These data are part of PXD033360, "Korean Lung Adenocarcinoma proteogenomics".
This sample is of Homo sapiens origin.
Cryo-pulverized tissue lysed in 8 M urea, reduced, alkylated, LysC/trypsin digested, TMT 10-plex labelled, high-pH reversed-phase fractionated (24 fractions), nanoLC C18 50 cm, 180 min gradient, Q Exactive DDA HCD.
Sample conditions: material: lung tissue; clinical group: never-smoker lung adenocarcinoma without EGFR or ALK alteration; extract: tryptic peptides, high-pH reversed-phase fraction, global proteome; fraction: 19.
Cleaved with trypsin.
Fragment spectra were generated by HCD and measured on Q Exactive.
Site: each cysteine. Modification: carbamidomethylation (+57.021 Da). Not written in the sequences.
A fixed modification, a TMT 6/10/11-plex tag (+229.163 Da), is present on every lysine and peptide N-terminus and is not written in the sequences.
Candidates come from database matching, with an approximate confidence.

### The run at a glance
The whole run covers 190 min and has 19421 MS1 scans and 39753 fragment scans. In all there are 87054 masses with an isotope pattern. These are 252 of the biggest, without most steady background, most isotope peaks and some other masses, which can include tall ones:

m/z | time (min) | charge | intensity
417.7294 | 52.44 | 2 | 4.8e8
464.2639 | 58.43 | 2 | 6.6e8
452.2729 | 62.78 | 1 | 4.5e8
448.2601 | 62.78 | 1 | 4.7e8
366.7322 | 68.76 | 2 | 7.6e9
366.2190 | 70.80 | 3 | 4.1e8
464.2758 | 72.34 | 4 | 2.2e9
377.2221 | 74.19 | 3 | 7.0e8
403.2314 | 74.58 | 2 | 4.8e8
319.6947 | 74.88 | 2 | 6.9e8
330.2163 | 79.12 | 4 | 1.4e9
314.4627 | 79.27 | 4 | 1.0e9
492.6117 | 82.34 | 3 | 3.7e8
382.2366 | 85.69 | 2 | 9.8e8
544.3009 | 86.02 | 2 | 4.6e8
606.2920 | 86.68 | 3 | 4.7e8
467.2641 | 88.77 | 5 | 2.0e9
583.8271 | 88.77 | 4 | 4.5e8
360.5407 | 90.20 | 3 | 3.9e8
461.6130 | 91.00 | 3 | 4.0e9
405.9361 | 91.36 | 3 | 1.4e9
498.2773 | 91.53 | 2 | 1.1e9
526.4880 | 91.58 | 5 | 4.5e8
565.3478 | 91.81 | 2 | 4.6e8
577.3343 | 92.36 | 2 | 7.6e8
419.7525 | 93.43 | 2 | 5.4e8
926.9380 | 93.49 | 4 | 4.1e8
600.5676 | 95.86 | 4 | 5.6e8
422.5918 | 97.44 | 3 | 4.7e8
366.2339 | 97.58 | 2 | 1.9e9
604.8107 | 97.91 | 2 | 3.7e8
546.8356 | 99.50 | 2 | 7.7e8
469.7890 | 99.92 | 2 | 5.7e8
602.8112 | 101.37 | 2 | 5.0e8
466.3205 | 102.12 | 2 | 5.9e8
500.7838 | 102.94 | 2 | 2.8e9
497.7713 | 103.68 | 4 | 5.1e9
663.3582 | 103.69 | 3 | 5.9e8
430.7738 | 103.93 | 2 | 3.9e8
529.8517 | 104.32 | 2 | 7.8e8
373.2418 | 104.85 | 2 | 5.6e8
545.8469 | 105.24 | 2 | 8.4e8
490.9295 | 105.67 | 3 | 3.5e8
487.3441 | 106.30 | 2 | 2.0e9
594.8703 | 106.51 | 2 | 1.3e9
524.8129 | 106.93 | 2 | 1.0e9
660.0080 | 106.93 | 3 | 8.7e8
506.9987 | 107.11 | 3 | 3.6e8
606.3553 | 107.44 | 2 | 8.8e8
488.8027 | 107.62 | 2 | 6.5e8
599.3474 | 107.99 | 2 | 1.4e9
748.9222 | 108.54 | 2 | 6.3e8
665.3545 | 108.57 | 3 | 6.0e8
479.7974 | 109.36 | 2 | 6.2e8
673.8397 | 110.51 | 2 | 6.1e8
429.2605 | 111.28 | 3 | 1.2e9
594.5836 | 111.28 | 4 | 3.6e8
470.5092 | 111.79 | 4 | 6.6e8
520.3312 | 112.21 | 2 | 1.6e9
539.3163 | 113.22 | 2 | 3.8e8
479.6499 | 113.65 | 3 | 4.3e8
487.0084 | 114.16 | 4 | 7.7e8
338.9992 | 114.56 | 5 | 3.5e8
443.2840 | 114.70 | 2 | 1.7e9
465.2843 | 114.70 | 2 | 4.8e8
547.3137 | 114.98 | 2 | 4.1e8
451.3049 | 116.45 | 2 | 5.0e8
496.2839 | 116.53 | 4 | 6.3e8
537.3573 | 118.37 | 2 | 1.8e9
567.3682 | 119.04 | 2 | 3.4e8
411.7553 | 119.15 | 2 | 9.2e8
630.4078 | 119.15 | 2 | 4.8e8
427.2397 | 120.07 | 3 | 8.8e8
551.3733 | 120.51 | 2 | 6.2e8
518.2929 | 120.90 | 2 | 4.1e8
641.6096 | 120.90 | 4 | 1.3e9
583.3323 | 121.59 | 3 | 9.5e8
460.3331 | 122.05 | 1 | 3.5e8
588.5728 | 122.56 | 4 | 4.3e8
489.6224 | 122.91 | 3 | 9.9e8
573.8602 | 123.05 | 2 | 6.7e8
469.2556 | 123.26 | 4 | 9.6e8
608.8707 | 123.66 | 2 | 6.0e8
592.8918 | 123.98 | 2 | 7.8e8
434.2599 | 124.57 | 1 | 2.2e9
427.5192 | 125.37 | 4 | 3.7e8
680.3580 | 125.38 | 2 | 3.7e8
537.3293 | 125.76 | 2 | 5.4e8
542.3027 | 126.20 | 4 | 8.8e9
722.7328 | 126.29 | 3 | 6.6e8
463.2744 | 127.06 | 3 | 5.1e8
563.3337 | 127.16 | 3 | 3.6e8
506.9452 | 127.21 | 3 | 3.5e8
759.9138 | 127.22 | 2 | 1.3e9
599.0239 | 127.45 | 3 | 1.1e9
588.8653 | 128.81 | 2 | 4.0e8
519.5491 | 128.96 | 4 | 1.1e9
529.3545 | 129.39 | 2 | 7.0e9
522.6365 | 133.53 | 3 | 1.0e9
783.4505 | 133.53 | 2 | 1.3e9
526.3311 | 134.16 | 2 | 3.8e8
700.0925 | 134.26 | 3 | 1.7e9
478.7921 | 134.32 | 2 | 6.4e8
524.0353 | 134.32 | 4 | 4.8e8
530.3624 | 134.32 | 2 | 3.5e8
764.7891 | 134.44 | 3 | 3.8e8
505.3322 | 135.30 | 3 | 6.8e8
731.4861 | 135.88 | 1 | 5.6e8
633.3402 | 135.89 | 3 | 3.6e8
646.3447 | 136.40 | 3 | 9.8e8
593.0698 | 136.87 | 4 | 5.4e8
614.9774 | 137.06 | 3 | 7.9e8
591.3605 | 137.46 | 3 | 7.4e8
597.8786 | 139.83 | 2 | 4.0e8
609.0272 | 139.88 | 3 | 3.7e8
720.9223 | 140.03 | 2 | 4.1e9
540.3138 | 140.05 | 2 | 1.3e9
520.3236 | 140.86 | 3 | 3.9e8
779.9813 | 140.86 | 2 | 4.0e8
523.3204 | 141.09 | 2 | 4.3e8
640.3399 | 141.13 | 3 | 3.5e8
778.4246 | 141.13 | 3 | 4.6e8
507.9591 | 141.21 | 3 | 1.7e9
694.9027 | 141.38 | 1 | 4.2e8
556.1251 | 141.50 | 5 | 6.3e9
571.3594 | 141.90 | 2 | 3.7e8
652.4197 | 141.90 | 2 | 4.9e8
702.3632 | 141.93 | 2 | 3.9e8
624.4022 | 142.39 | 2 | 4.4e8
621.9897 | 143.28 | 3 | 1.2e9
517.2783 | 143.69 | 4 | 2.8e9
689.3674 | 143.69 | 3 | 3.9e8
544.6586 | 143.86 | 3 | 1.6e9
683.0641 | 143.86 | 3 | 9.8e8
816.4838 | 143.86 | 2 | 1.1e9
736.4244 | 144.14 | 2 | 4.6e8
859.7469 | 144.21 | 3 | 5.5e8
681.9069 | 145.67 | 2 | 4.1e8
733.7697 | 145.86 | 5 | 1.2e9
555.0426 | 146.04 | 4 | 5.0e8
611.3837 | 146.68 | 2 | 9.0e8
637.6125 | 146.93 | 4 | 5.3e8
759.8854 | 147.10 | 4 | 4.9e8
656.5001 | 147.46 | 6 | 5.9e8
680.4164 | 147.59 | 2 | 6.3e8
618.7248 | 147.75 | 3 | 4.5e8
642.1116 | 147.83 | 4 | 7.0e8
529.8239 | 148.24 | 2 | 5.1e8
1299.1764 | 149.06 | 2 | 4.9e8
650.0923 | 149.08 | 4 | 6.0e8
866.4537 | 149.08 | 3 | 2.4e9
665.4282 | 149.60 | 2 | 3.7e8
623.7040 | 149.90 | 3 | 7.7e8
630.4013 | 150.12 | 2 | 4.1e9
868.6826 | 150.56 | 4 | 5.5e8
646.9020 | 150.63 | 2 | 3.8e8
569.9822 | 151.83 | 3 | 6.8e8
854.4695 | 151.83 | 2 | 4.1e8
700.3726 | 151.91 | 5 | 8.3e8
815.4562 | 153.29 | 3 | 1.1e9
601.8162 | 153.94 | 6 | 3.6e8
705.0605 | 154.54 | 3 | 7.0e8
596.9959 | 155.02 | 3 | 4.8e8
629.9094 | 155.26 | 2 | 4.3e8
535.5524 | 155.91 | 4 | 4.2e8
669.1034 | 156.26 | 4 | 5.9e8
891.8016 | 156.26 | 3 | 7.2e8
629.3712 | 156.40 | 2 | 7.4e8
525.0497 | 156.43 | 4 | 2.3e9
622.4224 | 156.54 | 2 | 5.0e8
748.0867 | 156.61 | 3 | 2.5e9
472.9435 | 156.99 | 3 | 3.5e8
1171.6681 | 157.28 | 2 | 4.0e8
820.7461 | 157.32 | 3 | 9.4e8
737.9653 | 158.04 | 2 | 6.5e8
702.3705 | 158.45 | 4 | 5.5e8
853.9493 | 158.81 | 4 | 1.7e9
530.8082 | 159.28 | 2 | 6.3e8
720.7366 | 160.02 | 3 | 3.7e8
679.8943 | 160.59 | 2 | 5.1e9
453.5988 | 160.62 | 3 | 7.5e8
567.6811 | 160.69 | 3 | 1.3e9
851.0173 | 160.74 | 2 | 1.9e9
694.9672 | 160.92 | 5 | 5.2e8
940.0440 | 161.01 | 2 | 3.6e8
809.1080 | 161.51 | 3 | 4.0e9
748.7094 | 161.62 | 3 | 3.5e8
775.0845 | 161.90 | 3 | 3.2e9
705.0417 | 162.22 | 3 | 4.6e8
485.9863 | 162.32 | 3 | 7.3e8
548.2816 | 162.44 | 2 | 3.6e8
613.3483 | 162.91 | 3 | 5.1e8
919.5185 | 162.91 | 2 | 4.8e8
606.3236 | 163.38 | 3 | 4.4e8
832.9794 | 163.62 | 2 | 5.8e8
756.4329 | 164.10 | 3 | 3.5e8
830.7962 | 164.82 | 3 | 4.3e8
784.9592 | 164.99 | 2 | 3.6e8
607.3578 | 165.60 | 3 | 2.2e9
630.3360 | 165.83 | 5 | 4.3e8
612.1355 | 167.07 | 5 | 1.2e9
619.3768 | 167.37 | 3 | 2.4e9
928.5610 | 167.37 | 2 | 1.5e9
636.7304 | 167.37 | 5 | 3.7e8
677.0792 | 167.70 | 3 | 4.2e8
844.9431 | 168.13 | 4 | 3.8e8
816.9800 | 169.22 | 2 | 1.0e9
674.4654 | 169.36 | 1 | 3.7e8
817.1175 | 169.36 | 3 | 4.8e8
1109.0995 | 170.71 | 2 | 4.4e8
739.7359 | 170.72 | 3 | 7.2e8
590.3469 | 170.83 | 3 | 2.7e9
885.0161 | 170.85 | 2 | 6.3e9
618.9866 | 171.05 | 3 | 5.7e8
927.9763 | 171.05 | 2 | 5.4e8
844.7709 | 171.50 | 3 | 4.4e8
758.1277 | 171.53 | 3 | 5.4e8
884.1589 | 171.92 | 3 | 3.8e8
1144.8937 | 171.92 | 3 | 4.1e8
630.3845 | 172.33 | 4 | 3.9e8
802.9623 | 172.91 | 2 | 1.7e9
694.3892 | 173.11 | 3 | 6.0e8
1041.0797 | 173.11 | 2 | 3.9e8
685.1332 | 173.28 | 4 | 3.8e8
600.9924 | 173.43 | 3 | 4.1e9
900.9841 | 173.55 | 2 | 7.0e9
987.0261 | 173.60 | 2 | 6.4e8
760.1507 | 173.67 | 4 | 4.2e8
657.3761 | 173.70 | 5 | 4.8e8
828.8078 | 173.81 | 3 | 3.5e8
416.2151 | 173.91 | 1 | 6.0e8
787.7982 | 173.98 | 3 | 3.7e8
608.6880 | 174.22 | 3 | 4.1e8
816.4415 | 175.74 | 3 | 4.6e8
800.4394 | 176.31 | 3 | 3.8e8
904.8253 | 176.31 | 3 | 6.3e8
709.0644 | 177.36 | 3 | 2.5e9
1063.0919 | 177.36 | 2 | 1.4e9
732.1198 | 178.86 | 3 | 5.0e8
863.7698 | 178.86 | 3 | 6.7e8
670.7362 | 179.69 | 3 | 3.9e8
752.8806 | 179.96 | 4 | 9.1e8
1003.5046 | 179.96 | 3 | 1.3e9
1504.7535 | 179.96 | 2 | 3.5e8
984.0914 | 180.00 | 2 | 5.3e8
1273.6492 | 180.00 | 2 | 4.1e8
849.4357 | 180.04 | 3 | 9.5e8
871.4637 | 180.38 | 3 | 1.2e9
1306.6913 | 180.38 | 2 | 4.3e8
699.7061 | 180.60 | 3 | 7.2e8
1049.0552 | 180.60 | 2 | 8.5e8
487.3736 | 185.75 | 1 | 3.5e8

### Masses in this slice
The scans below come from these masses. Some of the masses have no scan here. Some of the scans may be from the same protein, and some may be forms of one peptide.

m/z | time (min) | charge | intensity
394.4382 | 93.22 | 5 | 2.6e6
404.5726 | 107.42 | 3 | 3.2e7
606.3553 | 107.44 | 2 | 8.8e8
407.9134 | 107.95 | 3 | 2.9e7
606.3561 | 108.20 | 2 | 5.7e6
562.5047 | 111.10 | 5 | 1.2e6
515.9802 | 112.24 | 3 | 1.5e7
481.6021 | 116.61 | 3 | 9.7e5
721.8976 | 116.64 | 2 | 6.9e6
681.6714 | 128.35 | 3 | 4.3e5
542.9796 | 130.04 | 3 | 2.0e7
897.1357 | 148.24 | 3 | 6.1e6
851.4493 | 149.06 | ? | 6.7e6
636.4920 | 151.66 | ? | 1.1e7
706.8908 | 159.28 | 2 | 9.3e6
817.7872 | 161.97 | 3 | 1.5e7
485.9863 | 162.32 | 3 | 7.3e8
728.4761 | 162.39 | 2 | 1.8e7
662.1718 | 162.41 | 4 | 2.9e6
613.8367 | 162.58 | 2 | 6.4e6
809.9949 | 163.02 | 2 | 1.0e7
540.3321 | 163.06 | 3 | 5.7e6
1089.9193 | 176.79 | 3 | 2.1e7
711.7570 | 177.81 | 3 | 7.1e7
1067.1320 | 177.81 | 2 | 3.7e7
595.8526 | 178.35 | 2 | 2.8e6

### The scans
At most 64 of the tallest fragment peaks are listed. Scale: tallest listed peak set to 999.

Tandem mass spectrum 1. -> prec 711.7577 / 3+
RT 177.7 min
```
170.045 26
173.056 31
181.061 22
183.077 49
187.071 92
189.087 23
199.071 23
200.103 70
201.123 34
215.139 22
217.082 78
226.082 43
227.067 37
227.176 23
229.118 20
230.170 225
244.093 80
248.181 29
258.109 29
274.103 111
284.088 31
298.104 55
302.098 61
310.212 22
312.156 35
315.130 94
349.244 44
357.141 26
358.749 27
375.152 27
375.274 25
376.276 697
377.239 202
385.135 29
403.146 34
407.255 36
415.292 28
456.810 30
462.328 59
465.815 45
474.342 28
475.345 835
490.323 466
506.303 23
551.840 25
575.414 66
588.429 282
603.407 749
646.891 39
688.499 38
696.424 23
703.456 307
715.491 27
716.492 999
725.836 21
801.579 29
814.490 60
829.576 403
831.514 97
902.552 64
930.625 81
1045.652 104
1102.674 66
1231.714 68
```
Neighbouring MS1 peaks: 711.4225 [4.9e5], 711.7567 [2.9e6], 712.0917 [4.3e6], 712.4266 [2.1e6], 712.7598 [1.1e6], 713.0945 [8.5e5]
Ranking:
1) FLILITDGEAQDIVK (secure, 99%)
Source protein: Collagen alpha-6(VI) chain (COL6A6, A6NMZ7)
Identified fragments:
376.28  y1 +K
475.35  y2 +V
588.43  y3 +I
703.46  y4 +D
831.51  y5 +Q
902.55  y6 +A
377.24  b1 +F
490.32  b2 +L
603.41  b3 +I
716.49  b4 +L
829.58  b5 +I
930.63  b6 +T
1045.65  b7 +D
1102.67  b8 +G
1231.71  b9 +E
814.49  y5-NH3
407.26  y5-H2O 2+
349.24  a1
462.33  a2
575.41  a3
688.50  a4
801.58  a5
173.06  internal-DG
187.07  internal-GE
189.09  internal-TD-CO
199.07  internal-TD-H2O
200.10  internal-AQ
201.12  internal-DI-CO
215.14  internal-IT
217.08  internal-TD
227.18  internal-LI
229.12  internal-DI
244.09  internal-QD
258.11  internal-GEA
274.10  internal-TDG
284.09  internal-DGE-H2O
302.10  internal-DGE
315.13  internal-AQD
403.15  internal-TDGE
230.17  whole tag

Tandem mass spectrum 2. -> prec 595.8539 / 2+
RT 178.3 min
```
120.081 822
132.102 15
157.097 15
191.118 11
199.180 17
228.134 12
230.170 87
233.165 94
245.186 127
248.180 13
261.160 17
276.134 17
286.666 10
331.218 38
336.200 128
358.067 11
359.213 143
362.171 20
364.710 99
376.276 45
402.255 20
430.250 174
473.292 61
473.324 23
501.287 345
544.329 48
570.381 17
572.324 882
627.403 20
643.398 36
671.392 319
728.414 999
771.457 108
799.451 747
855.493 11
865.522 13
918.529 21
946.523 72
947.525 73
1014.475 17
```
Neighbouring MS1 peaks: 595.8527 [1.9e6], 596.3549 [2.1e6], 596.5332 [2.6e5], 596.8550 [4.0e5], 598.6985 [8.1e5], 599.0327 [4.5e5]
Ranking:
1) EAAAVGAFLI (secure, 99%)
Source protein: Methionine adenosyltransferase 2 subunit beta (MAT2B, Q9NZL9)
Identified fragments:
132.10  y1 +I
245.19  y2 +L
359.21  b1 +E
430.25  b2 +A
501.29  b3 +A
572.32  b4 +A
671.39  b5 +V
728.41  b6 +G
799.45  b7 +A
946.52  b8 +F
331.22  a1
402.26  a2
473.29  a3
544.33  a4
643.40  a5
771.46  a7
918.53  a8
157.10  internal-VG
228.13  internal-AVG
233.17  internal-FL-CO
261.16  internal-FL
276.13  internal-GAF
120.08  F immonium
230.17  whole tag
947.53  b8 iso1

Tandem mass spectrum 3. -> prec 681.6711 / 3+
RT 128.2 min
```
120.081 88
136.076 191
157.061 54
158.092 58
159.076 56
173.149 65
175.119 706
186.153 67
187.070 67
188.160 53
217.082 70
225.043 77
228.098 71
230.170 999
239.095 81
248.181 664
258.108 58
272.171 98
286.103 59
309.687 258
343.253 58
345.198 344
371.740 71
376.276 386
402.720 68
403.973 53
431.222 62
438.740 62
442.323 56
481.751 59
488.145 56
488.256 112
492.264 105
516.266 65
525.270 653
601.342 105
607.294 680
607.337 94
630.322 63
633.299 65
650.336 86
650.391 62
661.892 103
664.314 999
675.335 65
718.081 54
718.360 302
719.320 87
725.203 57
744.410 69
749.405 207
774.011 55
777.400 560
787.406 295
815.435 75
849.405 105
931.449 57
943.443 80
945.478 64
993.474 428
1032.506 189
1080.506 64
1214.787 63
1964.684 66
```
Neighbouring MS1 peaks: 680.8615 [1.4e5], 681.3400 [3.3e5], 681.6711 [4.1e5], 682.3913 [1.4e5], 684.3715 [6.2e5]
Ranking:
1) DFDGLTDSSAGELSSRR picked at isotope +1 (secure, 99%)
Source protein: Kinesin-like protein KIF13A (KIF13A, Q9H1H9)
Identified fragments:
175.12  y1 +R
309.69  y5 2+
402.72  y7 2+ +GE
481.75  y9 2+ +SA
525.27  y10 2+ +S
633.30  y12 2+ +TD
718.36  y14 2+ +GL
849.41  y16 2+ +FD
345.20  b1 +D
492.26  b2 +F
607.29  b3 +D
664.31  b4 +G
777.40  b5 +L
993.47  b7 +TD
1080.51  b8 +S
158.09  y1-NH3
488.26  y4-NH3
601.34  y5-NH3
787.41  y7-NH3
945.48  y9-NH3
1032.51  y10-NH3
516.27  y10-H2O 2+
749.41  a5
675.34  precursor-H2O 3+
159.08  internal-SA
187.07  internal-GE
217.08  internal-TD
258.11  internal-AGE
120.08  F immonium
230.17  whole tag

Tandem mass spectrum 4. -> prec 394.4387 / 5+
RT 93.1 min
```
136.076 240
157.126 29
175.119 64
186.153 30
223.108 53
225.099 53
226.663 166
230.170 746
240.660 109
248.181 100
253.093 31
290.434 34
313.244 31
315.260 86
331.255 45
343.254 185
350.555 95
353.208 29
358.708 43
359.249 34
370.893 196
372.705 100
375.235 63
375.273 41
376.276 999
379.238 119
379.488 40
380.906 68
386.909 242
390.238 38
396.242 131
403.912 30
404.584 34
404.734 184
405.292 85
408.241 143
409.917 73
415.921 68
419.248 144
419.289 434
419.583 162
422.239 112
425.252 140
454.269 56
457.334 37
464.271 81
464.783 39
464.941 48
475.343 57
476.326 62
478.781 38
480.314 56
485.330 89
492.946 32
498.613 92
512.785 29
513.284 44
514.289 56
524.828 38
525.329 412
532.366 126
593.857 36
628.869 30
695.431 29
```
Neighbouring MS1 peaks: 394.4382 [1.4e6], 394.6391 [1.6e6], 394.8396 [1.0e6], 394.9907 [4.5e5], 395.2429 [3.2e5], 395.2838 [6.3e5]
Ranking:
1) IHKPDHSYGVK (secure, 99%)
Source protein: Collagen alpha-6(VI) chain (COL6A6, A6NMZ7)
Identified fragments:
376.28  y1 +K
475.34  y2 +V
532.37  y3 +G
695.43  y4 +Y
343.25  b1 +I
480.31  b2 +H
240.66  b2 2+
419.29  b3 2+ +K
525.33  b5 2+ +PD
350.56  b5 3+
593.86  b6 2+ +H
396.24  b6 3+
425.25  b7 3+ +S
498.61  b9 3+ +YG
359.25  y1-NH3
457.33  y2-H2O
315.26  a1
225.10  internal-HS
253.09  internal-DH
136.08  Y immonium
230.17  whole tag

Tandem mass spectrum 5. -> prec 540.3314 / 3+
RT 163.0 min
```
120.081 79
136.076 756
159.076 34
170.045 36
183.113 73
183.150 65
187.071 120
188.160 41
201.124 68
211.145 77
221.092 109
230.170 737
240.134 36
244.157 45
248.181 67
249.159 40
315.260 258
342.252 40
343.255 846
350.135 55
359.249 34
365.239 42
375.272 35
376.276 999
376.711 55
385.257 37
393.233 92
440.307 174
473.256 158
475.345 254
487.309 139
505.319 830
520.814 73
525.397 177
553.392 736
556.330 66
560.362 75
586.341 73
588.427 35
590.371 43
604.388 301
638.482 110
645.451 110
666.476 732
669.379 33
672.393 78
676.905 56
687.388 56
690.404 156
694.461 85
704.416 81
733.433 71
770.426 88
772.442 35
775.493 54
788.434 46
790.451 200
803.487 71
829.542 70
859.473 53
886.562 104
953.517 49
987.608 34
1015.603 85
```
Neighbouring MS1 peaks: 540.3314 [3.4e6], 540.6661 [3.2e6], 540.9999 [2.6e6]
Ranking:
1) IPILYGEVEK (secure, 99%)
Source protein: Methionine adenosyltransferase 2 subunit beta (MAT2B, Q9NZL9)
Identified fragments:
376.28  y1 +K
505.32  y2 +E
604.39  y3 +V
733.43  y4 +E
790.45  y5 +G
953.52  y6 +Y
343.26  b1 +I
440.31  b2 +P
553.39  b3 +I
666.48  b4 +L
829.54  b5 +Y
886.56  b6 +G
1015.60  b7 +E
359.25  y1-NH3
487.31  y2-H2O
244.16  y2-H2O 2+
772.44  y5-H2O
315.26  a1
525.40  a3
638.48  a4
987.61  a7
159.08  internal-GE-CO
183.15  internal-PI-CO
187.07  internal-GE
211.15  internal-PI
221.09  internal-YG
350.14  internal-YGE
136.08  Y immonium
230.17  whole tag

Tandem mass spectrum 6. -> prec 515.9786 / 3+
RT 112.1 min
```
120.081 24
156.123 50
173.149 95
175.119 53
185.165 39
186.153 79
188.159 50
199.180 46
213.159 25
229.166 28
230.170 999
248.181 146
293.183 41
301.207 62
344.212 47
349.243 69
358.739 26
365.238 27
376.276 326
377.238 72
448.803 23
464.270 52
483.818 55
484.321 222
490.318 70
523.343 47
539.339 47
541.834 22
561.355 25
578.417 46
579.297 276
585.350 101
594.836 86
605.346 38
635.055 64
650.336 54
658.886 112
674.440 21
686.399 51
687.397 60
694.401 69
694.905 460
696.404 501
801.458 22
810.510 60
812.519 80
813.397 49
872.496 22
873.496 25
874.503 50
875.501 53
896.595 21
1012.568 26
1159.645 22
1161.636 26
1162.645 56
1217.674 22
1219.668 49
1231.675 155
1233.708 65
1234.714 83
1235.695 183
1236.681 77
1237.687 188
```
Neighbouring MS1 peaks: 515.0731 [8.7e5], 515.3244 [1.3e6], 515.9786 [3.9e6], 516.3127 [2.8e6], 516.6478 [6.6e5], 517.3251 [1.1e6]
Ranking:
1) FSDAYKK (secure, 99%)
Source protein: Collagen alpha-6(VI) chain (COL6A6, A6NMZ7)
Identified fragments:
376.28  y1 +K
896.60  y3 +YK
448.80  y3 2+
484.32  y4 2+ +A
541.83  y5 2+ +D
585.35  y6 2+ +S
377.24  b1 +F
464.27  b2 +S
579.30  b3 +D
650.34  b4 +A
813.40  b5 +Y
349.24  a1
120.08  F immonium
230.17  whole tag

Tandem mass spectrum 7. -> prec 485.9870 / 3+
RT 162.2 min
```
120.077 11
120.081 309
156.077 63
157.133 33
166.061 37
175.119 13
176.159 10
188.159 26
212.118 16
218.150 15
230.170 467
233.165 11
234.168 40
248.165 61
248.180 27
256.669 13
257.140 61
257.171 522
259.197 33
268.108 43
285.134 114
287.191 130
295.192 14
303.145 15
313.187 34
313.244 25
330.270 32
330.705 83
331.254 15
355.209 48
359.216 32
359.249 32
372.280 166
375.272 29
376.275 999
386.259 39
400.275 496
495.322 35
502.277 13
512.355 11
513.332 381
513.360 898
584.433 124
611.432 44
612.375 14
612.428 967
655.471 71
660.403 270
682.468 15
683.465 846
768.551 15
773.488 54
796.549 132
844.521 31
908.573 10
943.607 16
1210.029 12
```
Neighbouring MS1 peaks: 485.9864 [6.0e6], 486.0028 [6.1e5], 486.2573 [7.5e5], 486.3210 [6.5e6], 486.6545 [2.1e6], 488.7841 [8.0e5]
Ranking:
1) GLLVAIFHK (secure, 99%)
Source protein: Protein S100-A6 (S100A6, P06703)
Identified fragments:
376.28  y1 +K
513.33  y2 +H
257.17  y2 2+
660.40  y3 +F
330.71  y3 2+
773.49  y4 +I
844.52  y5 +A
287.19  b1 +G
400.28  b2 +L
513.36  b3 +L
612.43  b4 +V
683.47  b5 +A
796.55  b6 +I
359.25  y1-NH3
495.32  y2-H2O
259.20  a1
372.28  a2
584.43  a4
655.47  a5
768.55  a6
257.14  internal-FH-CO
285.13  internal-FH
120.08  F immonium
230.17  whole tag

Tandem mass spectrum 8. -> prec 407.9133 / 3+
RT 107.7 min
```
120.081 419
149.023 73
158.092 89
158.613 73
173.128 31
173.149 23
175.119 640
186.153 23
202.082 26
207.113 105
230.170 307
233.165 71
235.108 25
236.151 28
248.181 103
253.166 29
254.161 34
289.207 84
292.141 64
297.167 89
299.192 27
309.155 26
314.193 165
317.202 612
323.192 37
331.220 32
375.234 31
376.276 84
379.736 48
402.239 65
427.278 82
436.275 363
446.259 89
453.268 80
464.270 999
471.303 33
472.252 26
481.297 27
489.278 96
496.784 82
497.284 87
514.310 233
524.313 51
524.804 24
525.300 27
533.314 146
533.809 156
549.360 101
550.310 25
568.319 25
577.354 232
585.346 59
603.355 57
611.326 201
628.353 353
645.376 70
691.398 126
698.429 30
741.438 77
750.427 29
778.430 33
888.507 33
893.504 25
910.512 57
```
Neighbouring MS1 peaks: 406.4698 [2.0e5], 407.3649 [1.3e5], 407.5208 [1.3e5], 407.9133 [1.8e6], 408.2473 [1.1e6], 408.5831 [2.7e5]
Ranking:
1) SFINSIRR (secure, 99%)
Source protein: Collagen alpha-6(VI) chain (COL6A6, A6NMZ7)
Identified fragments:
175.12  y1 +R
331.22  y2 +R
645.38  y5 +NSI
323.19  y5 2+
379.74  y6 2+ +I
453.27  y7 2+ +F
317.20  b1 +S
464.27  b2 +F
577.35  b3 +I
691.40  b4 +N
778.43  b5 +S
524.31  b7 2+ +IR
158.09  y1-NH3
314.19  y2-NH3
427.28  y3-NH3
514.31  y4-NH3
628.35  y5-NH3
741.44  y6-NH3
888.51  y7-NH3
446.26  b2-H2O
289.21  a1
436.28  a2
549.36  a3
402.24  precursor-NH3 3+
202.08  internal-NS
120.08  F immonium
230.17  whole tag

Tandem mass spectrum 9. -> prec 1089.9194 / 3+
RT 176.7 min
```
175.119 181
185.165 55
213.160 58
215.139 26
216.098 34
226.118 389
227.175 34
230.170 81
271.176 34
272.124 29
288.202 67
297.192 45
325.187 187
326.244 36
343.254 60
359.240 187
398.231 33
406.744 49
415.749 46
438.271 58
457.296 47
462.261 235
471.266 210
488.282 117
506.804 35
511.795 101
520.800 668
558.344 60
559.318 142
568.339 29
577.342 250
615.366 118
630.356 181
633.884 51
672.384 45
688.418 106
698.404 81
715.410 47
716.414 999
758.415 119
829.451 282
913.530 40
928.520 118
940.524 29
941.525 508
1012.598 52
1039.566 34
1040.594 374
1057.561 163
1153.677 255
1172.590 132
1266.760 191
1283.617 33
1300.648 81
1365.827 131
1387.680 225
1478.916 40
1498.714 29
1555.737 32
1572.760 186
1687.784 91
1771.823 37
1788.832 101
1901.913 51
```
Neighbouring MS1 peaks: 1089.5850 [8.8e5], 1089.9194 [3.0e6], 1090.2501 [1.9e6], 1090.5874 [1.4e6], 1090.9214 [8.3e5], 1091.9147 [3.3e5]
Ranking:
1) INTGTPQVLLVLTDGQSQDEVAQAAEALR picked at isotope +1 (secure, 99%)
Source protein: Collagen alpha-6(VI) chain (COL6A6, A6NMZ7)
Identified fragments:
175.12  y1 +R
288.20  y2 +L
359.24  y3 +A
488.28  y4 +E
559.32  y5 +A
630.36  y6 +A
758.42  y7 +Q
829.45  y8 +A
928.52  y9 +V
1057.56  y10 +E
1172.59  y11 +D
1300.65  y12 +Q
1387.68  y13 +S
1572.76  y15 +GQ
1687.78  y16 +D
1788.83  y17 +T
1901.91  y18 +L
343.25  b1 +I
457.30  b2 +N
558.34  b3 +T
615.37  b4 +G
716.41  b5 +T
941.53  b7 +PQ
1040.59  b8 +V
1153.68  b9 +L
1266.76  b10 +L
1365.83  b11 +V
1478.92  b12 +L
271.18  y2-NH3
1283.62  y12-NH3
1498.71  y14-NH3
1555.74  y15-NH3
1771.82  y17-NH3
698.40  b5-H2O
688.42  a5
913.53  a7
1012.60  a8
185.17  internal-VL-CO
213.16  internal-VL
215.14  internal-LT
216.10  internal-NT
226.12  internal-PQ
227.18  internal-LL
272.12  internal-AAE
325.19  internal-PQV
326.24  internal-VLL
438.27  internal-PQVL
230.17  whole tag

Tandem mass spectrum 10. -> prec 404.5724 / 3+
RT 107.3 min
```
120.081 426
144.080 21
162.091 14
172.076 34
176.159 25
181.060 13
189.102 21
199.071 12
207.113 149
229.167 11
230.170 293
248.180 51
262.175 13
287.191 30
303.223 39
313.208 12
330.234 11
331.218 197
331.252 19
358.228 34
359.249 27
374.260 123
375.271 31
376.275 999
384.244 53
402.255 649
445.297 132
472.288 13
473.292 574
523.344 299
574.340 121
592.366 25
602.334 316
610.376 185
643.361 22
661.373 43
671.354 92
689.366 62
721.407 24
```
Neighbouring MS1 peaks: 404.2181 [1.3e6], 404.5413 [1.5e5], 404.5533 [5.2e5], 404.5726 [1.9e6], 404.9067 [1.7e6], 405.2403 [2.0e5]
Ranking:
1) TAAESFK (secure, 99%)
Source protein: Protein disulfide-isomerase (P4HB, P07237)
Identified fragments:
376.28  y1 +K
523.34  y2 +F
262.18  y2 2+
610.38  y3 +S
331.22  b1 +T
402.26  b2 +A
473.29  b3 +A
602.33  b4 +E
689.37  b5 +S
359.25  y1-NH3
592.37  y3-H2O
721.41  y4-H2O
384.24  b2-H2O
671.35  b5-H2O
303.22  a1
374.26  a2
445.30  a3
574.34  a4
661.37  a5
120.08  F immonium
230.17  whole tag

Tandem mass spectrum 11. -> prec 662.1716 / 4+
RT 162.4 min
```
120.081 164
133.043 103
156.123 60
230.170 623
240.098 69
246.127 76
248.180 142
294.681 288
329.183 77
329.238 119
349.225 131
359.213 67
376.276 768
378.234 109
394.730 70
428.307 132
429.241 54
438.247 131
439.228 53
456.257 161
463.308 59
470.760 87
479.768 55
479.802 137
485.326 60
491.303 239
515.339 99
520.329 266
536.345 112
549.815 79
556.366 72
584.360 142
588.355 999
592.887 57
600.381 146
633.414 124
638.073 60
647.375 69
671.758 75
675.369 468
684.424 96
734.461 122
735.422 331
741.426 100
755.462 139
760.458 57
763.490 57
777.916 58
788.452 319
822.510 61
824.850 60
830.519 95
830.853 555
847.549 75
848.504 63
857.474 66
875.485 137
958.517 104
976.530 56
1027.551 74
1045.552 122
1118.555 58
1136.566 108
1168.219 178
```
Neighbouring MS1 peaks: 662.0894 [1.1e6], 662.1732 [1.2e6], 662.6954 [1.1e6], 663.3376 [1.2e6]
Ranking:
1) ELKELIQKELTIGSK (secure, 99%)
Source protein: Protein S100-A6 (S100A6, P06703)
Identified fragments:
376.28  y1 +K
463.31  y2 +S
520.33  y3 +G
633.41  y4 +I
734.46  y5 +T
847.55  y6 +L
359.21  b1 +E
479.80  b4 2+ +LKE
536.35  b5 2+ +L
592.89  b6 2+ +I
600.38  b9 3+ +QKE
638.07  b10 3+ +L
671.76  b11 3+ +T
830.52  y6-NH3
230.17  whole tag
Probably co-isolated: VVSCLSTCIFPDK/3 at m/z 662.02, with b2 428.31, y2 491.30, b3 515.34, y3 588.36, b4 675.37, y4 735.42, b5 788.45, y5 848.50, b6 875.49, b7 976.53, b8 1136.57

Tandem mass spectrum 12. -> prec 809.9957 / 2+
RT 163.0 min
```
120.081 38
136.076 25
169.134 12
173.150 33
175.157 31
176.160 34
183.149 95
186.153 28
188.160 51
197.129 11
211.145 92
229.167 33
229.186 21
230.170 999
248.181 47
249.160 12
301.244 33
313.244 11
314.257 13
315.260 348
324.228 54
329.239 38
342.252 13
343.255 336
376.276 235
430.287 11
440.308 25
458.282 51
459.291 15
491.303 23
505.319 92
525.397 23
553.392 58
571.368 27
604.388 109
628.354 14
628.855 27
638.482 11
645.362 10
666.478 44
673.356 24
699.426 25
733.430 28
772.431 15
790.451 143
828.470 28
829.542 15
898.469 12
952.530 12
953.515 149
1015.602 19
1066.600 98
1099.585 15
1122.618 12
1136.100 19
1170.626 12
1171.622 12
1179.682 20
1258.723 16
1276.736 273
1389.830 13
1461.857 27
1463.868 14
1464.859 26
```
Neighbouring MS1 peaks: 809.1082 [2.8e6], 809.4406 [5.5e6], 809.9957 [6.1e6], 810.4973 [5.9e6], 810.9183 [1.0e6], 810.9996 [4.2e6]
The same neutral mass as scan 5, at another charge and at about the same time. Recurring here: scan 5's b5, b7, y1, y2, y3, y4, y5 and y6.
Ranking:
1) IPILYGEVEK (secure, 99%)
Source protein: Methionine adenosyltransferase 2 subunit beta (MAT2B, Q9NZL9)
Identified fragments:
376.28  y1 +K
505.32  y2 +E
604.39  y3 +V
733.43  y4 +E
790.45  y5 +G
953.52  y6 +Y
1066.60  y7 +L
1179.68  y8 +I
1276.74  y9 +P
343.26  b1 +I
440.31  b2 +P
553.39  b3 +I
666.48  b4 +L
829.54  b5 +Y
1015.60  b7 +GE
1258.72  y9-H2O
315.26  a1
525.40  a3
638.48  a4
183.15  internal-PI-CO
211.15  internal-PI
324.23  internal-PIL
673.36  internal-PILYGE
136.08  Y immonium
230.17  whole tag

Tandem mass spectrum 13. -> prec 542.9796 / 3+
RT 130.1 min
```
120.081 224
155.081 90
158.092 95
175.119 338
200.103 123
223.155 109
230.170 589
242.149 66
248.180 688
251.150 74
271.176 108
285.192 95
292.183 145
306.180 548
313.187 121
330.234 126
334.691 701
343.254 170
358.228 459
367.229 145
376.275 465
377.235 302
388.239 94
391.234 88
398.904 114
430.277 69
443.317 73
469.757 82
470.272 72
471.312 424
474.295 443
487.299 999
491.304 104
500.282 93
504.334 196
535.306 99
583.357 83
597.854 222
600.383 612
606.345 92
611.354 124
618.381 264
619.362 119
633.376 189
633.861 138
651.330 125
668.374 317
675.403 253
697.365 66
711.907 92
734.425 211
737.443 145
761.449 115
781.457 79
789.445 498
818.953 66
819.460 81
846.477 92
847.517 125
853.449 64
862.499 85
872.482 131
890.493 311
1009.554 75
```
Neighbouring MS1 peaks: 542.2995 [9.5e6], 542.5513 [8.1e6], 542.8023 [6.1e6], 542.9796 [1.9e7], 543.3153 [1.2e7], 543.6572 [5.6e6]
Ranking:
1) QIFGNTHIGAALR (secure, 99%)
Source protein: Collagen alpha-6(VI) chain (COL6A6, A6NMZ7)
Identified fragments:
175.12  y1 +R
430.28  y4 +AAL
487.30  y5 +G
600.38  y6 +I
737.44  y7 +H
1009.55  y10 +GNT
358.23  b1 +Q
471.31  b2 +I
618.38  b3 +F
675.40  b4 +G
789.45  b5 +N
890.49  b6 +T
158.09  y1-NH3
271.18  y2-NH3
470.27  y5-NH3
583.36  y6-NH3
292.18  y6-NH3 2+
872.48  b6-H2O
330.23  a1
443.32  a2
761.45  a5
862.50  a6
200.10  internal-GAA
223.16  internal-HI-CO
242.15  internal-IGA
251.15  internal-HI
313.19  internal-IGAA
120.08  F immonium
230.17  whole tag

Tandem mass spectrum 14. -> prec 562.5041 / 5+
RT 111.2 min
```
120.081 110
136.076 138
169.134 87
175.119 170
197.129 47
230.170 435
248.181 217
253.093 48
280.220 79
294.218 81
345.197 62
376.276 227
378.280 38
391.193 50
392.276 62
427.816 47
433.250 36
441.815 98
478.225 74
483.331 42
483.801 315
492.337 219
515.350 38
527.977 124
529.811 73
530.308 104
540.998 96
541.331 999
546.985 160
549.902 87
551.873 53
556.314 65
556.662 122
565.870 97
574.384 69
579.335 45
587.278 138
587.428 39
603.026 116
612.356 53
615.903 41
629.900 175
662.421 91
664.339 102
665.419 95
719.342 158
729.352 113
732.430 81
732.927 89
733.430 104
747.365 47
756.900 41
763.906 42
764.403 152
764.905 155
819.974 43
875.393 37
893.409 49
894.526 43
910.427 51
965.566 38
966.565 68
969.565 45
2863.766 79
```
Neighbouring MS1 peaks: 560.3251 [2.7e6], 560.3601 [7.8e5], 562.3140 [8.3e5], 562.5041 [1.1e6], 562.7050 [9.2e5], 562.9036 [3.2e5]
Ranking:
1) KPVVTFQAHDGPVYSM[+15.9949]VSTDR (probable, 90%)
Source protein: THO complex subunit 6 (THOC6, Q86W42)
Identified fragments:
175.12  y1 +R
391.19  y3 +TD
478.23  y4 +S
587.43  b1 +K
294.22  b1 2+
392.28  b3 2+ +PV
441.82  b4 2+ +V
492.34  b5 2+ +T
565.87  b6 2+ +F
629.90  b7 2+ +Q
665.42  b8 2+ +A
527.98  b10 3+ +HD
819.97  b11 2+ +G
546.99  b11 3+
579.34  b12 3+ +P
612.36  b13 3+ +V
747.37  y7-CH4SO
910.43  y8-CH4SO
483.33  b5-H2O 2+
120.08  F immonium
136.08  Y immonium
230.17  whole tag

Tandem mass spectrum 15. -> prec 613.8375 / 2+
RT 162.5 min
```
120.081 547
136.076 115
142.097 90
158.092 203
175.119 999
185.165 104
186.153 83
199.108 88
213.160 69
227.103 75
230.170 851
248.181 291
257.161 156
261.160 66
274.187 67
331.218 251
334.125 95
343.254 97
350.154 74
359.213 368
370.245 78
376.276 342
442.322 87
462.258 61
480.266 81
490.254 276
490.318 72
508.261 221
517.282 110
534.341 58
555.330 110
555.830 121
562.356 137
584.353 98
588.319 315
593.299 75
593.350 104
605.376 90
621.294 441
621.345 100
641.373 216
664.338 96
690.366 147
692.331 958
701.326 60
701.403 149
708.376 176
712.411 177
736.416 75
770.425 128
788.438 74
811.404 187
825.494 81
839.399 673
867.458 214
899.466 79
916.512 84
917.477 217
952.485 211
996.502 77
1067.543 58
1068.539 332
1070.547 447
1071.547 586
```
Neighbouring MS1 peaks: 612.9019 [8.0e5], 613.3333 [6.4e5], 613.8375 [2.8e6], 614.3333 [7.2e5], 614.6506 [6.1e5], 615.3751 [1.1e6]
Ranking:
1) EMMAFLVR picked at isotope +1 (secure, 99%)
Source protein: Collagen alpha-6(VI) chain (COL6A6, A6NMZ7)
Identified fragments:
175.12  y1 +R
274.19  y2 +V
534.34  y4 +FL
605.38  y5 +A
736.42  y6 +M
867.46  y7 +M
359.21  b1 +E
490.25  b2 +M
621.29  b3 +M
692.33  b4 +A
839.40  b5 +F
952.49  b6 +L
158.09  y1-NH3
257.16  y2-NH3
370.25  y3-NH3
331.22  a1
462.26  a2
593.30  a3
664.34  a4
811.40  a5
185.17  internal-LV-CO
213.16  internal-LV
261.16  internal-FL
334.13  internal-MMA
350.15  internal-MAF
120.08  F immonium
230.17  whole tag

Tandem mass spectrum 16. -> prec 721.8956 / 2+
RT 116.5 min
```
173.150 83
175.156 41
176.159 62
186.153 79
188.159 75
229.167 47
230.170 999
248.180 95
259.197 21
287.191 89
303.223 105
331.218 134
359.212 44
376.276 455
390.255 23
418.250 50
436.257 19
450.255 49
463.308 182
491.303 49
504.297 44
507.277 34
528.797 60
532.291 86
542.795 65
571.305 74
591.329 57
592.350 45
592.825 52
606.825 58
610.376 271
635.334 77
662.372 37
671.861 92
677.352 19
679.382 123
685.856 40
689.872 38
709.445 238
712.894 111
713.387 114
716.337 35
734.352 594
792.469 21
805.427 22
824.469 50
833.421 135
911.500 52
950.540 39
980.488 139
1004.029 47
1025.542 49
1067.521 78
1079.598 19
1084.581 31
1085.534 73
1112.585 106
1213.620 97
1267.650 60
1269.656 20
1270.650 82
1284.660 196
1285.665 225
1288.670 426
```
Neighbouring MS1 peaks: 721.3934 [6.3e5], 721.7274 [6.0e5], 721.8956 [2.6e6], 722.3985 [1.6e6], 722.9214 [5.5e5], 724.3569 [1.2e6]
Ranking:
1) TSNSDVFSK (secure, 99%)
Source protein: Protein disulfide-isomerase (P4HB, P07237)
Identified fragments:
376.28  y1 +K
463.31  y2 +S
610.38  y3 +F
709.45  y4 +V
824.47  y5 +D
911.50  y6 +S
1025.54  y7 +N
1112.59  y8 +S
331.22  b1 +T
418.25  b2 +S
532.29  b3 +N
734.35  b5 +SD
833.42  b6 +V
980.49  b7 +F
1067.52  b8 +S
716.34  b5-H2O
303.22  a1
390.26  a2
504.30  a3
805.43  a6
712.89  precursor-H2O 2+
713.39  precursor-NH3 2+
230.17  whole tag

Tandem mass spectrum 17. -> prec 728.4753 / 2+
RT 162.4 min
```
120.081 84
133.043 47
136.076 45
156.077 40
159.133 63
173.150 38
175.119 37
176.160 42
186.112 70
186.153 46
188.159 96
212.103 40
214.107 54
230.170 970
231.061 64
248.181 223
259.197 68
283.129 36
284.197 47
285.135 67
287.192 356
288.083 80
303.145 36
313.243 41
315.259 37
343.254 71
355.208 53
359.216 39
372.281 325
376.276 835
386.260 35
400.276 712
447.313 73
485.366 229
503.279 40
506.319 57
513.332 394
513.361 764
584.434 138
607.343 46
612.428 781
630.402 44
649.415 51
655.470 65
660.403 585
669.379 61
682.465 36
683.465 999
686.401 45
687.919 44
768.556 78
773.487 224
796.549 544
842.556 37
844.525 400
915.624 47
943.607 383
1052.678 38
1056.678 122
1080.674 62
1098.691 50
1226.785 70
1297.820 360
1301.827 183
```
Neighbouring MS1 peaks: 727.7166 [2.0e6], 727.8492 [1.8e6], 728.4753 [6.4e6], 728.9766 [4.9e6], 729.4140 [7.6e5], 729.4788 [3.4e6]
Same neutral mass as scan 7, at another charge and at about the same time. Shared peaks include scan 7's b4, b5, b6, y1, y2, y3, y4 and y5.
Ranking:
1) GLLVAIFHK (secure, 99%)
Source protein: Protein S100-A6 (S100A6, P06703)
Identified fragments:
376.28  y1 +K
513.33  y2 +H
660.40  y3 +F
773.49  y4 +I
844.53  y5 +A
1056.68  y7 +LV
287.19  b1 +G
400.28  b2 +L
513.36  b3 +L
612.43  b4 +V
683.47  b5 +A
796.55  b6 +I
1080.67  b8 +FH
259.20  a1
372.28  a2
485.37  a3
584.43  a4
655.47  a5
768.56  a6
1052.68  a8
284.20  internal-LVA
285.14  internal-FH
120.08  F immonium
230.17  whole tag

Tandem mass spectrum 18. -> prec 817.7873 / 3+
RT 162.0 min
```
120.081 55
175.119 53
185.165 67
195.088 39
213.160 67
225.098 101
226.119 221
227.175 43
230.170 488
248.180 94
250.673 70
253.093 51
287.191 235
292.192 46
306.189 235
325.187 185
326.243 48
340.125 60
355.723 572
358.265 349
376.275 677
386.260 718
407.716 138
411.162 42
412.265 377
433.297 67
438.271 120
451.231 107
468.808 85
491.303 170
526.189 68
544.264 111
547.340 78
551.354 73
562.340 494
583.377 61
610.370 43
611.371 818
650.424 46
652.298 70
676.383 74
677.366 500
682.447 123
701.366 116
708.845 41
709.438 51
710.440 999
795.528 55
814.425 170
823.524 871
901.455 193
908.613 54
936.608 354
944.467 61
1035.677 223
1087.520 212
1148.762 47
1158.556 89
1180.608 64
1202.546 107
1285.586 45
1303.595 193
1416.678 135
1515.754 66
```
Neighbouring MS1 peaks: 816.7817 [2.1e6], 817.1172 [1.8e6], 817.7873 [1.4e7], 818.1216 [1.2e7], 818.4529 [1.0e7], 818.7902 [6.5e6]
Ranking:
1) GVPQVLIVITDGESHDADK (secure, 99%)
Source protein: Collagen alpha-6(VI) chain (COL6A6, A6NMZ7)
Identified fragments:
376.28  y1 +K
491.30  y2 +D
562.34  y3 +A
677.37  y4 +D
814.43  y5 +H
407.72  y5 2+
901.46  y6 +S
451.23  y6 2+
1087.52  y8 +GE
544.26  y8 2+
1202.55  y9 +D
1303.60  y10 +T
652.30  y10 2+
1416.68  y11 +I
708.85  y11 2+
1515.75  y12 +V
287.19  b1 +G
386.26  b2 +V
611.37  b4 +PQ
710.44  b5 +V
823.52  b6 +L
936.61  b7 +I
1035.68  b8 +V
1148.76  b9 +I
1285.59  y10-H2O
358.27  a2
583.38  a4
682.45  a5
795.53  a6
908.61  a7
185.17  internal-VL-CO
213.16  internal-VL
225.10  internal-SH
226.12  internal-PQ
227.18  internal-LI
253.09  internal-HD
325.19  internal-VPQ
326.24  internal-VLI
340.13  internal-SHD
411.16  internal-GESH
438.27  internal-PQVL
551.35  internal-PQVLI
650.42  internal-PQVLIV
230.17  whole tag

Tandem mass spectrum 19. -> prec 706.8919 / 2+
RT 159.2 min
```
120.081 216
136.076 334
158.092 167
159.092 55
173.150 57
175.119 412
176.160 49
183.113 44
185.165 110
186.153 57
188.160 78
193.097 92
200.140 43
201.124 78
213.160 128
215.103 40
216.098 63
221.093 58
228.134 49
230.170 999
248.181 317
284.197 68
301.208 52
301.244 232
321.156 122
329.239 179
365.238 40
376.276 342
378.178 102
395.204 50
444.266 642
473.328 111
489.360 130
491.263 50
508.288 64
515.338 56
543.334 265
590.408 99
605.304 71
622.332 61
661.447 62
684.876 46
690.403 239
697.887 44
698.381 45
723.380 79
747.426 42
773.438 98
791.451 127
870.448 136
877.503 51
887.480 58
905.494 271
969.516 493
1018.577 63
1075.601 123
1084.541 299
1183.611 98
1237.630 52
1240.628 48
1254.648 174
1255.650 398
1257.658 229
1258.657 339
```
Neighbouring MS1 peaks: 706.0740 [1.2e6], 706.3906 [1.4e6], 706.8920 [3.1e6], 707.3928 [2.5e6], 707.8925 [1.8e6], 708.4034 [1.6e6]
Ranking:
1) VDVFTNLGYR (secure, 99%)
Source protein: THO complex subunit 6 (THOC6, Q86W42)
Identified fragments:
175.12  y1 +R
395.20  y3 +GY
508.29  y4 +L
622.33  y5 +N
723.38  y6 +T
870.45  y7 +F
969.52  y8 +V
1084.54  y9 +D
329.24  b1 +V
444.27  b2 +D
543.33  b3 +V
690.40  b4 +F
791.45  b5 +T
905.49  b6 +N
1018.58  b7 +L
1075.60  b8 +G
158.09  y1-NH3
321.16  y2-NH3
378.18  y3-NH3
491.26  y4-NH3
605.30  y5-NH3
773.44  b5-H2O
887.48  b6-H2O
301.24  a1
515.34  a3
877.50  a6
697.89  precursor-H2O 2+
698.38  precursor-NH3 2+
193.10  internal-GY-CO
200.14  internal-NL-CO
215.10  internal-DV
216.10  internal-TN
221.09  internal-GY
228.13  internal-NL
120.08  F immonium
136.08  Y immonium
230.17  whole tag

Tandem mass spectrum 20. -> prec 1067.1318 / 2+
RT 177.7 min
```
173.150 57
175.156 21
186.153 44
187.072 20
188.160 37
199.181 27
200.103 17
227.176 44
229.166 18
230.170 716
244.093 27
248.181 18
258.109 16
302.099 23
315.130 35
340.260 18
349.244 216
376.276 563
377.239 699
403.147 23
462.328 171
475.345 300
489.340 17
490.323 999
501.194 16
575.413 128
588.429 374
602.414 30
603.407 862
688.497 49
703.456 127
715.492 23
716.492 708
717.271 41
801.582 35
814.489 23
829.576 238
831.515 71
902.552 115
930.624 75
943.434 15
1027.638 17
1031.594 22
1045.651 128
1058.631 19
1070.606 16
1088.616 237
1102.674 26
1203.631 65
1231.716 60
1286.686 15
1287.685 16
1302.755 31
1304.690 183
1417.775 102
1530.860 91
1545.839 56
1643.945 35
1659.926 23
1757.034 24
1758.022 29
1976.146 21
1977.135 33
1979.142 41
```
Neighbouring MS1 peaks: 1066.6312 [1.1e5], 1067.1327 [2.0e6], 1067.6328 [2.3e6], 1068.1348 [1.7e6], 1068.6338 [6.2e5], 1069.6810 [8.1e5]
The same neutral mass as scan 1, in a different charge state and at about the same time. Shared peaks include scan 1's b8, b9, y1, y2, y3, y4, y5 and y6.
Ranking:
1) FLILITDGEAQDIVK (secure, 99%)
Source protein: Collagen alpha-6(VI) chain (COL6A6, A6NMZ7)
Identified fragments:
376.28  y1 +K
475.35  y2 +V
588.43  y3 +I
703.46  y4 +D
831.52  y5 +Q
902.55  y6 +A
1031.59  y7 +E
1088.62  y8 +G
1304.69  y10 +TD
1417.78  y11 +I
1530.86  y12 +L
1643.95  y13 +I
1757.03  y14 +L
377.24  b1 +F
490.32  b2 +L
603.41  b3 +I
716.49  b4 +L
829.58  b5 +I
930.62  b6 +T
1045.65  b7 +D
1102.67  b8 +G
1231.72  b9 +E
1302.76  b10 +A
1545.84  b12 +QD
814.49  y5-NH3
1070.61  y8-H2O
1286.69  y10-H2O
1027.64  b7-H2O
349.24  a1
462.33  a2
575.41  a3
688.50  a4
801.58  a5
187.07  internal-GE
199.18  internal-LI-CO
200.10  internal-AQ
227.18  internal-LI
244.09  internal-QD
258.11  internal-GEA
302.10  internal-DGE
315.13  internal-AQD
340.26  internal-LIL
403.15  internal-TDGE
230.17  whole tag
1287.69  y10-H2O iso1

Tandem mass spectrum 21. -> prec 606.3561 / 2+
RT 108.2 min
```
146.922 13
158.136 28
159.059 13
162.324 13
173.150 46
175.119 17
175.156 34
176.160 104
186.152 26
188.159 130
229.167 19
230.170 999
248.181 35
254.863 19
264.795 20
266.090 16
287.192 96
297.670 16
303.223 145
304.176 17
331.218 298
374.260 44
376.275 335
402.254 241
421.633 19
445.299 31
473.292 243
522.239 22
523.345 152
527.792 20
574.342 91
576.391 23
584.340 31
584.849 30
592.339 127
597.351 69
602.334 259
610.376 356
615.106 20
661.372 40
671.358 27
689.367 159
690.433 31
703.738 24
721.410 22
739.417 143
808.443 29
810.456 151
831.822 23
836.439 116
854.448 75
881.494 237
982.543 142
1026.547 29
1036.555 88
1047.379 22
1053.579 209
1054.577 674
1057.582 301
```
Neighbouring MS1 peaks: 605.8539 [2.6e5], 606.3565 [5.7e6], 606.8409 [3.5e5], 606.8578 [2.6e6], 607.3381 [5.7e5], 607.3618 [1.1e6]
Same neutral mass as scan 10, at another charge. Recurring here: that scan's b1, b2, b3, b4, b5, y1, y2 and y3.
Ranking:
1) TAAESFK (secure, 99%)
Source protein: Protein disulfide-isomerase (P4HB, P07237)
Identified fragments:
376.28  y1 +K
523.35  y2 +F
610.38  y3 +S
739.42  y4 +E
810.46  y5 +A
881.49  y6 +A
331.22  b1 +T
402.25  b2 +A
473.29  b3 +A
602.33  b4 +E
689.37  b5 +S
836.44  b6 +F
721.41  y4-H2O
671.36  b5-H2O
303.22  a1
374.26  a2
445.30  a3
574.34  a4
661.37  a5
808.44  a6
597.35  precursor-H2O 2+
230.17  whole tag

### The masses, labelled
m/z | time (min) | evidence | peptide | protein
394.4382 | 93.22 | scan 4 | IHKPDHSYGVK | COL6A6
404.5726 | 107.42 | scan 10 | TAAESFK | P4HB
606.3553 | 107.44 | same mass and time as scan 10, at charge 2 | TAAESFK | P4HB
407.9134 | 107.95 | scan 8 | SFINSIRR | COL6A6
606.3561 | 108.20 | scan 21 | TAAESFK | P4HB
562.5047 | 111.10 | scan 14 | KPVVTFQAHDGPVYSM[+15.9949]VSTDR | THOC6
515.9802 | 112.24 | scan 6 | FSDAYKK | COL6A6
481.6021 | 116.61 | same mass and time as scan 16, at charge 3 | TSNSDVFSK | P4HB
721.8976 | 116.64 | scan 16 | TSNSDVFSK | P4HB
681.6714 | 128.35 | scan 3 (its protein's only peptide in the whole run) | DFDGLTDSSAGELSSRR picked at isotope +1 | KIF13A (rests on one peptide)
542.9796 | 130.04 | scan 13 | QIFGNTHIGAALR | COL6A6
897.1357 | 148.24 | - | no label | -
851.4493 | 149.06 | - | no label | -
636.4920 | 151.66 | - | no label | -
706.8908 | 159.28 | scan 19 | VDVFTNLGYR | THOC6
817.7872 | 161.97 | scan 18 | GVPQVLIVITDGESHDADK | COL6A6
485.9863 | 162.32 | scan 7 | GLLVAIFHK | S100A6
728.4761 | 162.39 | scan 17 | GLLVAIFHK | S100A6
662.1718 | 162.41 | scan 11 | ELKELIQKELTIGSK | S100A6
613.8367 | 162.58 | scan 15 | EMMAFLVR picked at isotope +1 | COL6A6
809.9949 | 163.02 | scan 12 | IPILYGEVEK | MAT2B
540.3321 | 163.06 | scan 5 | IPILYGEVEK | MAT2B
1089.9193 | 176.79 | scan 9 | INTGTPQVLLVLTDGQSQDEVAQAAEALR picked at isotope +1 | COL6A6
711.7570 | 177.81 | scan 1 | FLILITDGEAQDIVK | COL6A6
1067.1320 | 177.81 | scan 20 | FLILITDGEAQDIVK | COL6A6
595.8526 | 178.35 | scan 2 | EAAAVGAFLI | MAT2B

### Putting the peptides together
- Scans 1, 4, 6, 8, 9, 13, 15, 18 and 20: 8 peptides of Collagen alpha-6(VI) chain (COL6A6, A6NMZ7). These scans cover residues 725-739, 910-928, 1072-1084, 1098-1126, 1778-1785, 1815-1821, 2147-2157 and 2161-2168 of its 2263 residues.
- Scans 2, 5 and 12: 2 peptides of Methionine adenosyltransferase 2 subunit beta (MAT2B, Q9NZL9). These scans cover residues 123-132 and 182-191 of its 334 residues.
- Scans 7, 11 and 17: 2 peptides of Protein S100-A6 (S100A6, P06703). These scans cover residues 10-18 and 33-47 of its 90 residues.
- Scans 10, 16 and 21: 2 peptides of Protein disulfide-isomerase (P4HB, P07237). These scans cover residues 187-195 and 277-283 of its 508 residues.
- Scans 14 and 19: 2 peptides of THO complex subunit 6 (THOC6, Q86W42). These scans cover residues 67-87 and 326-335 of its 341 residues.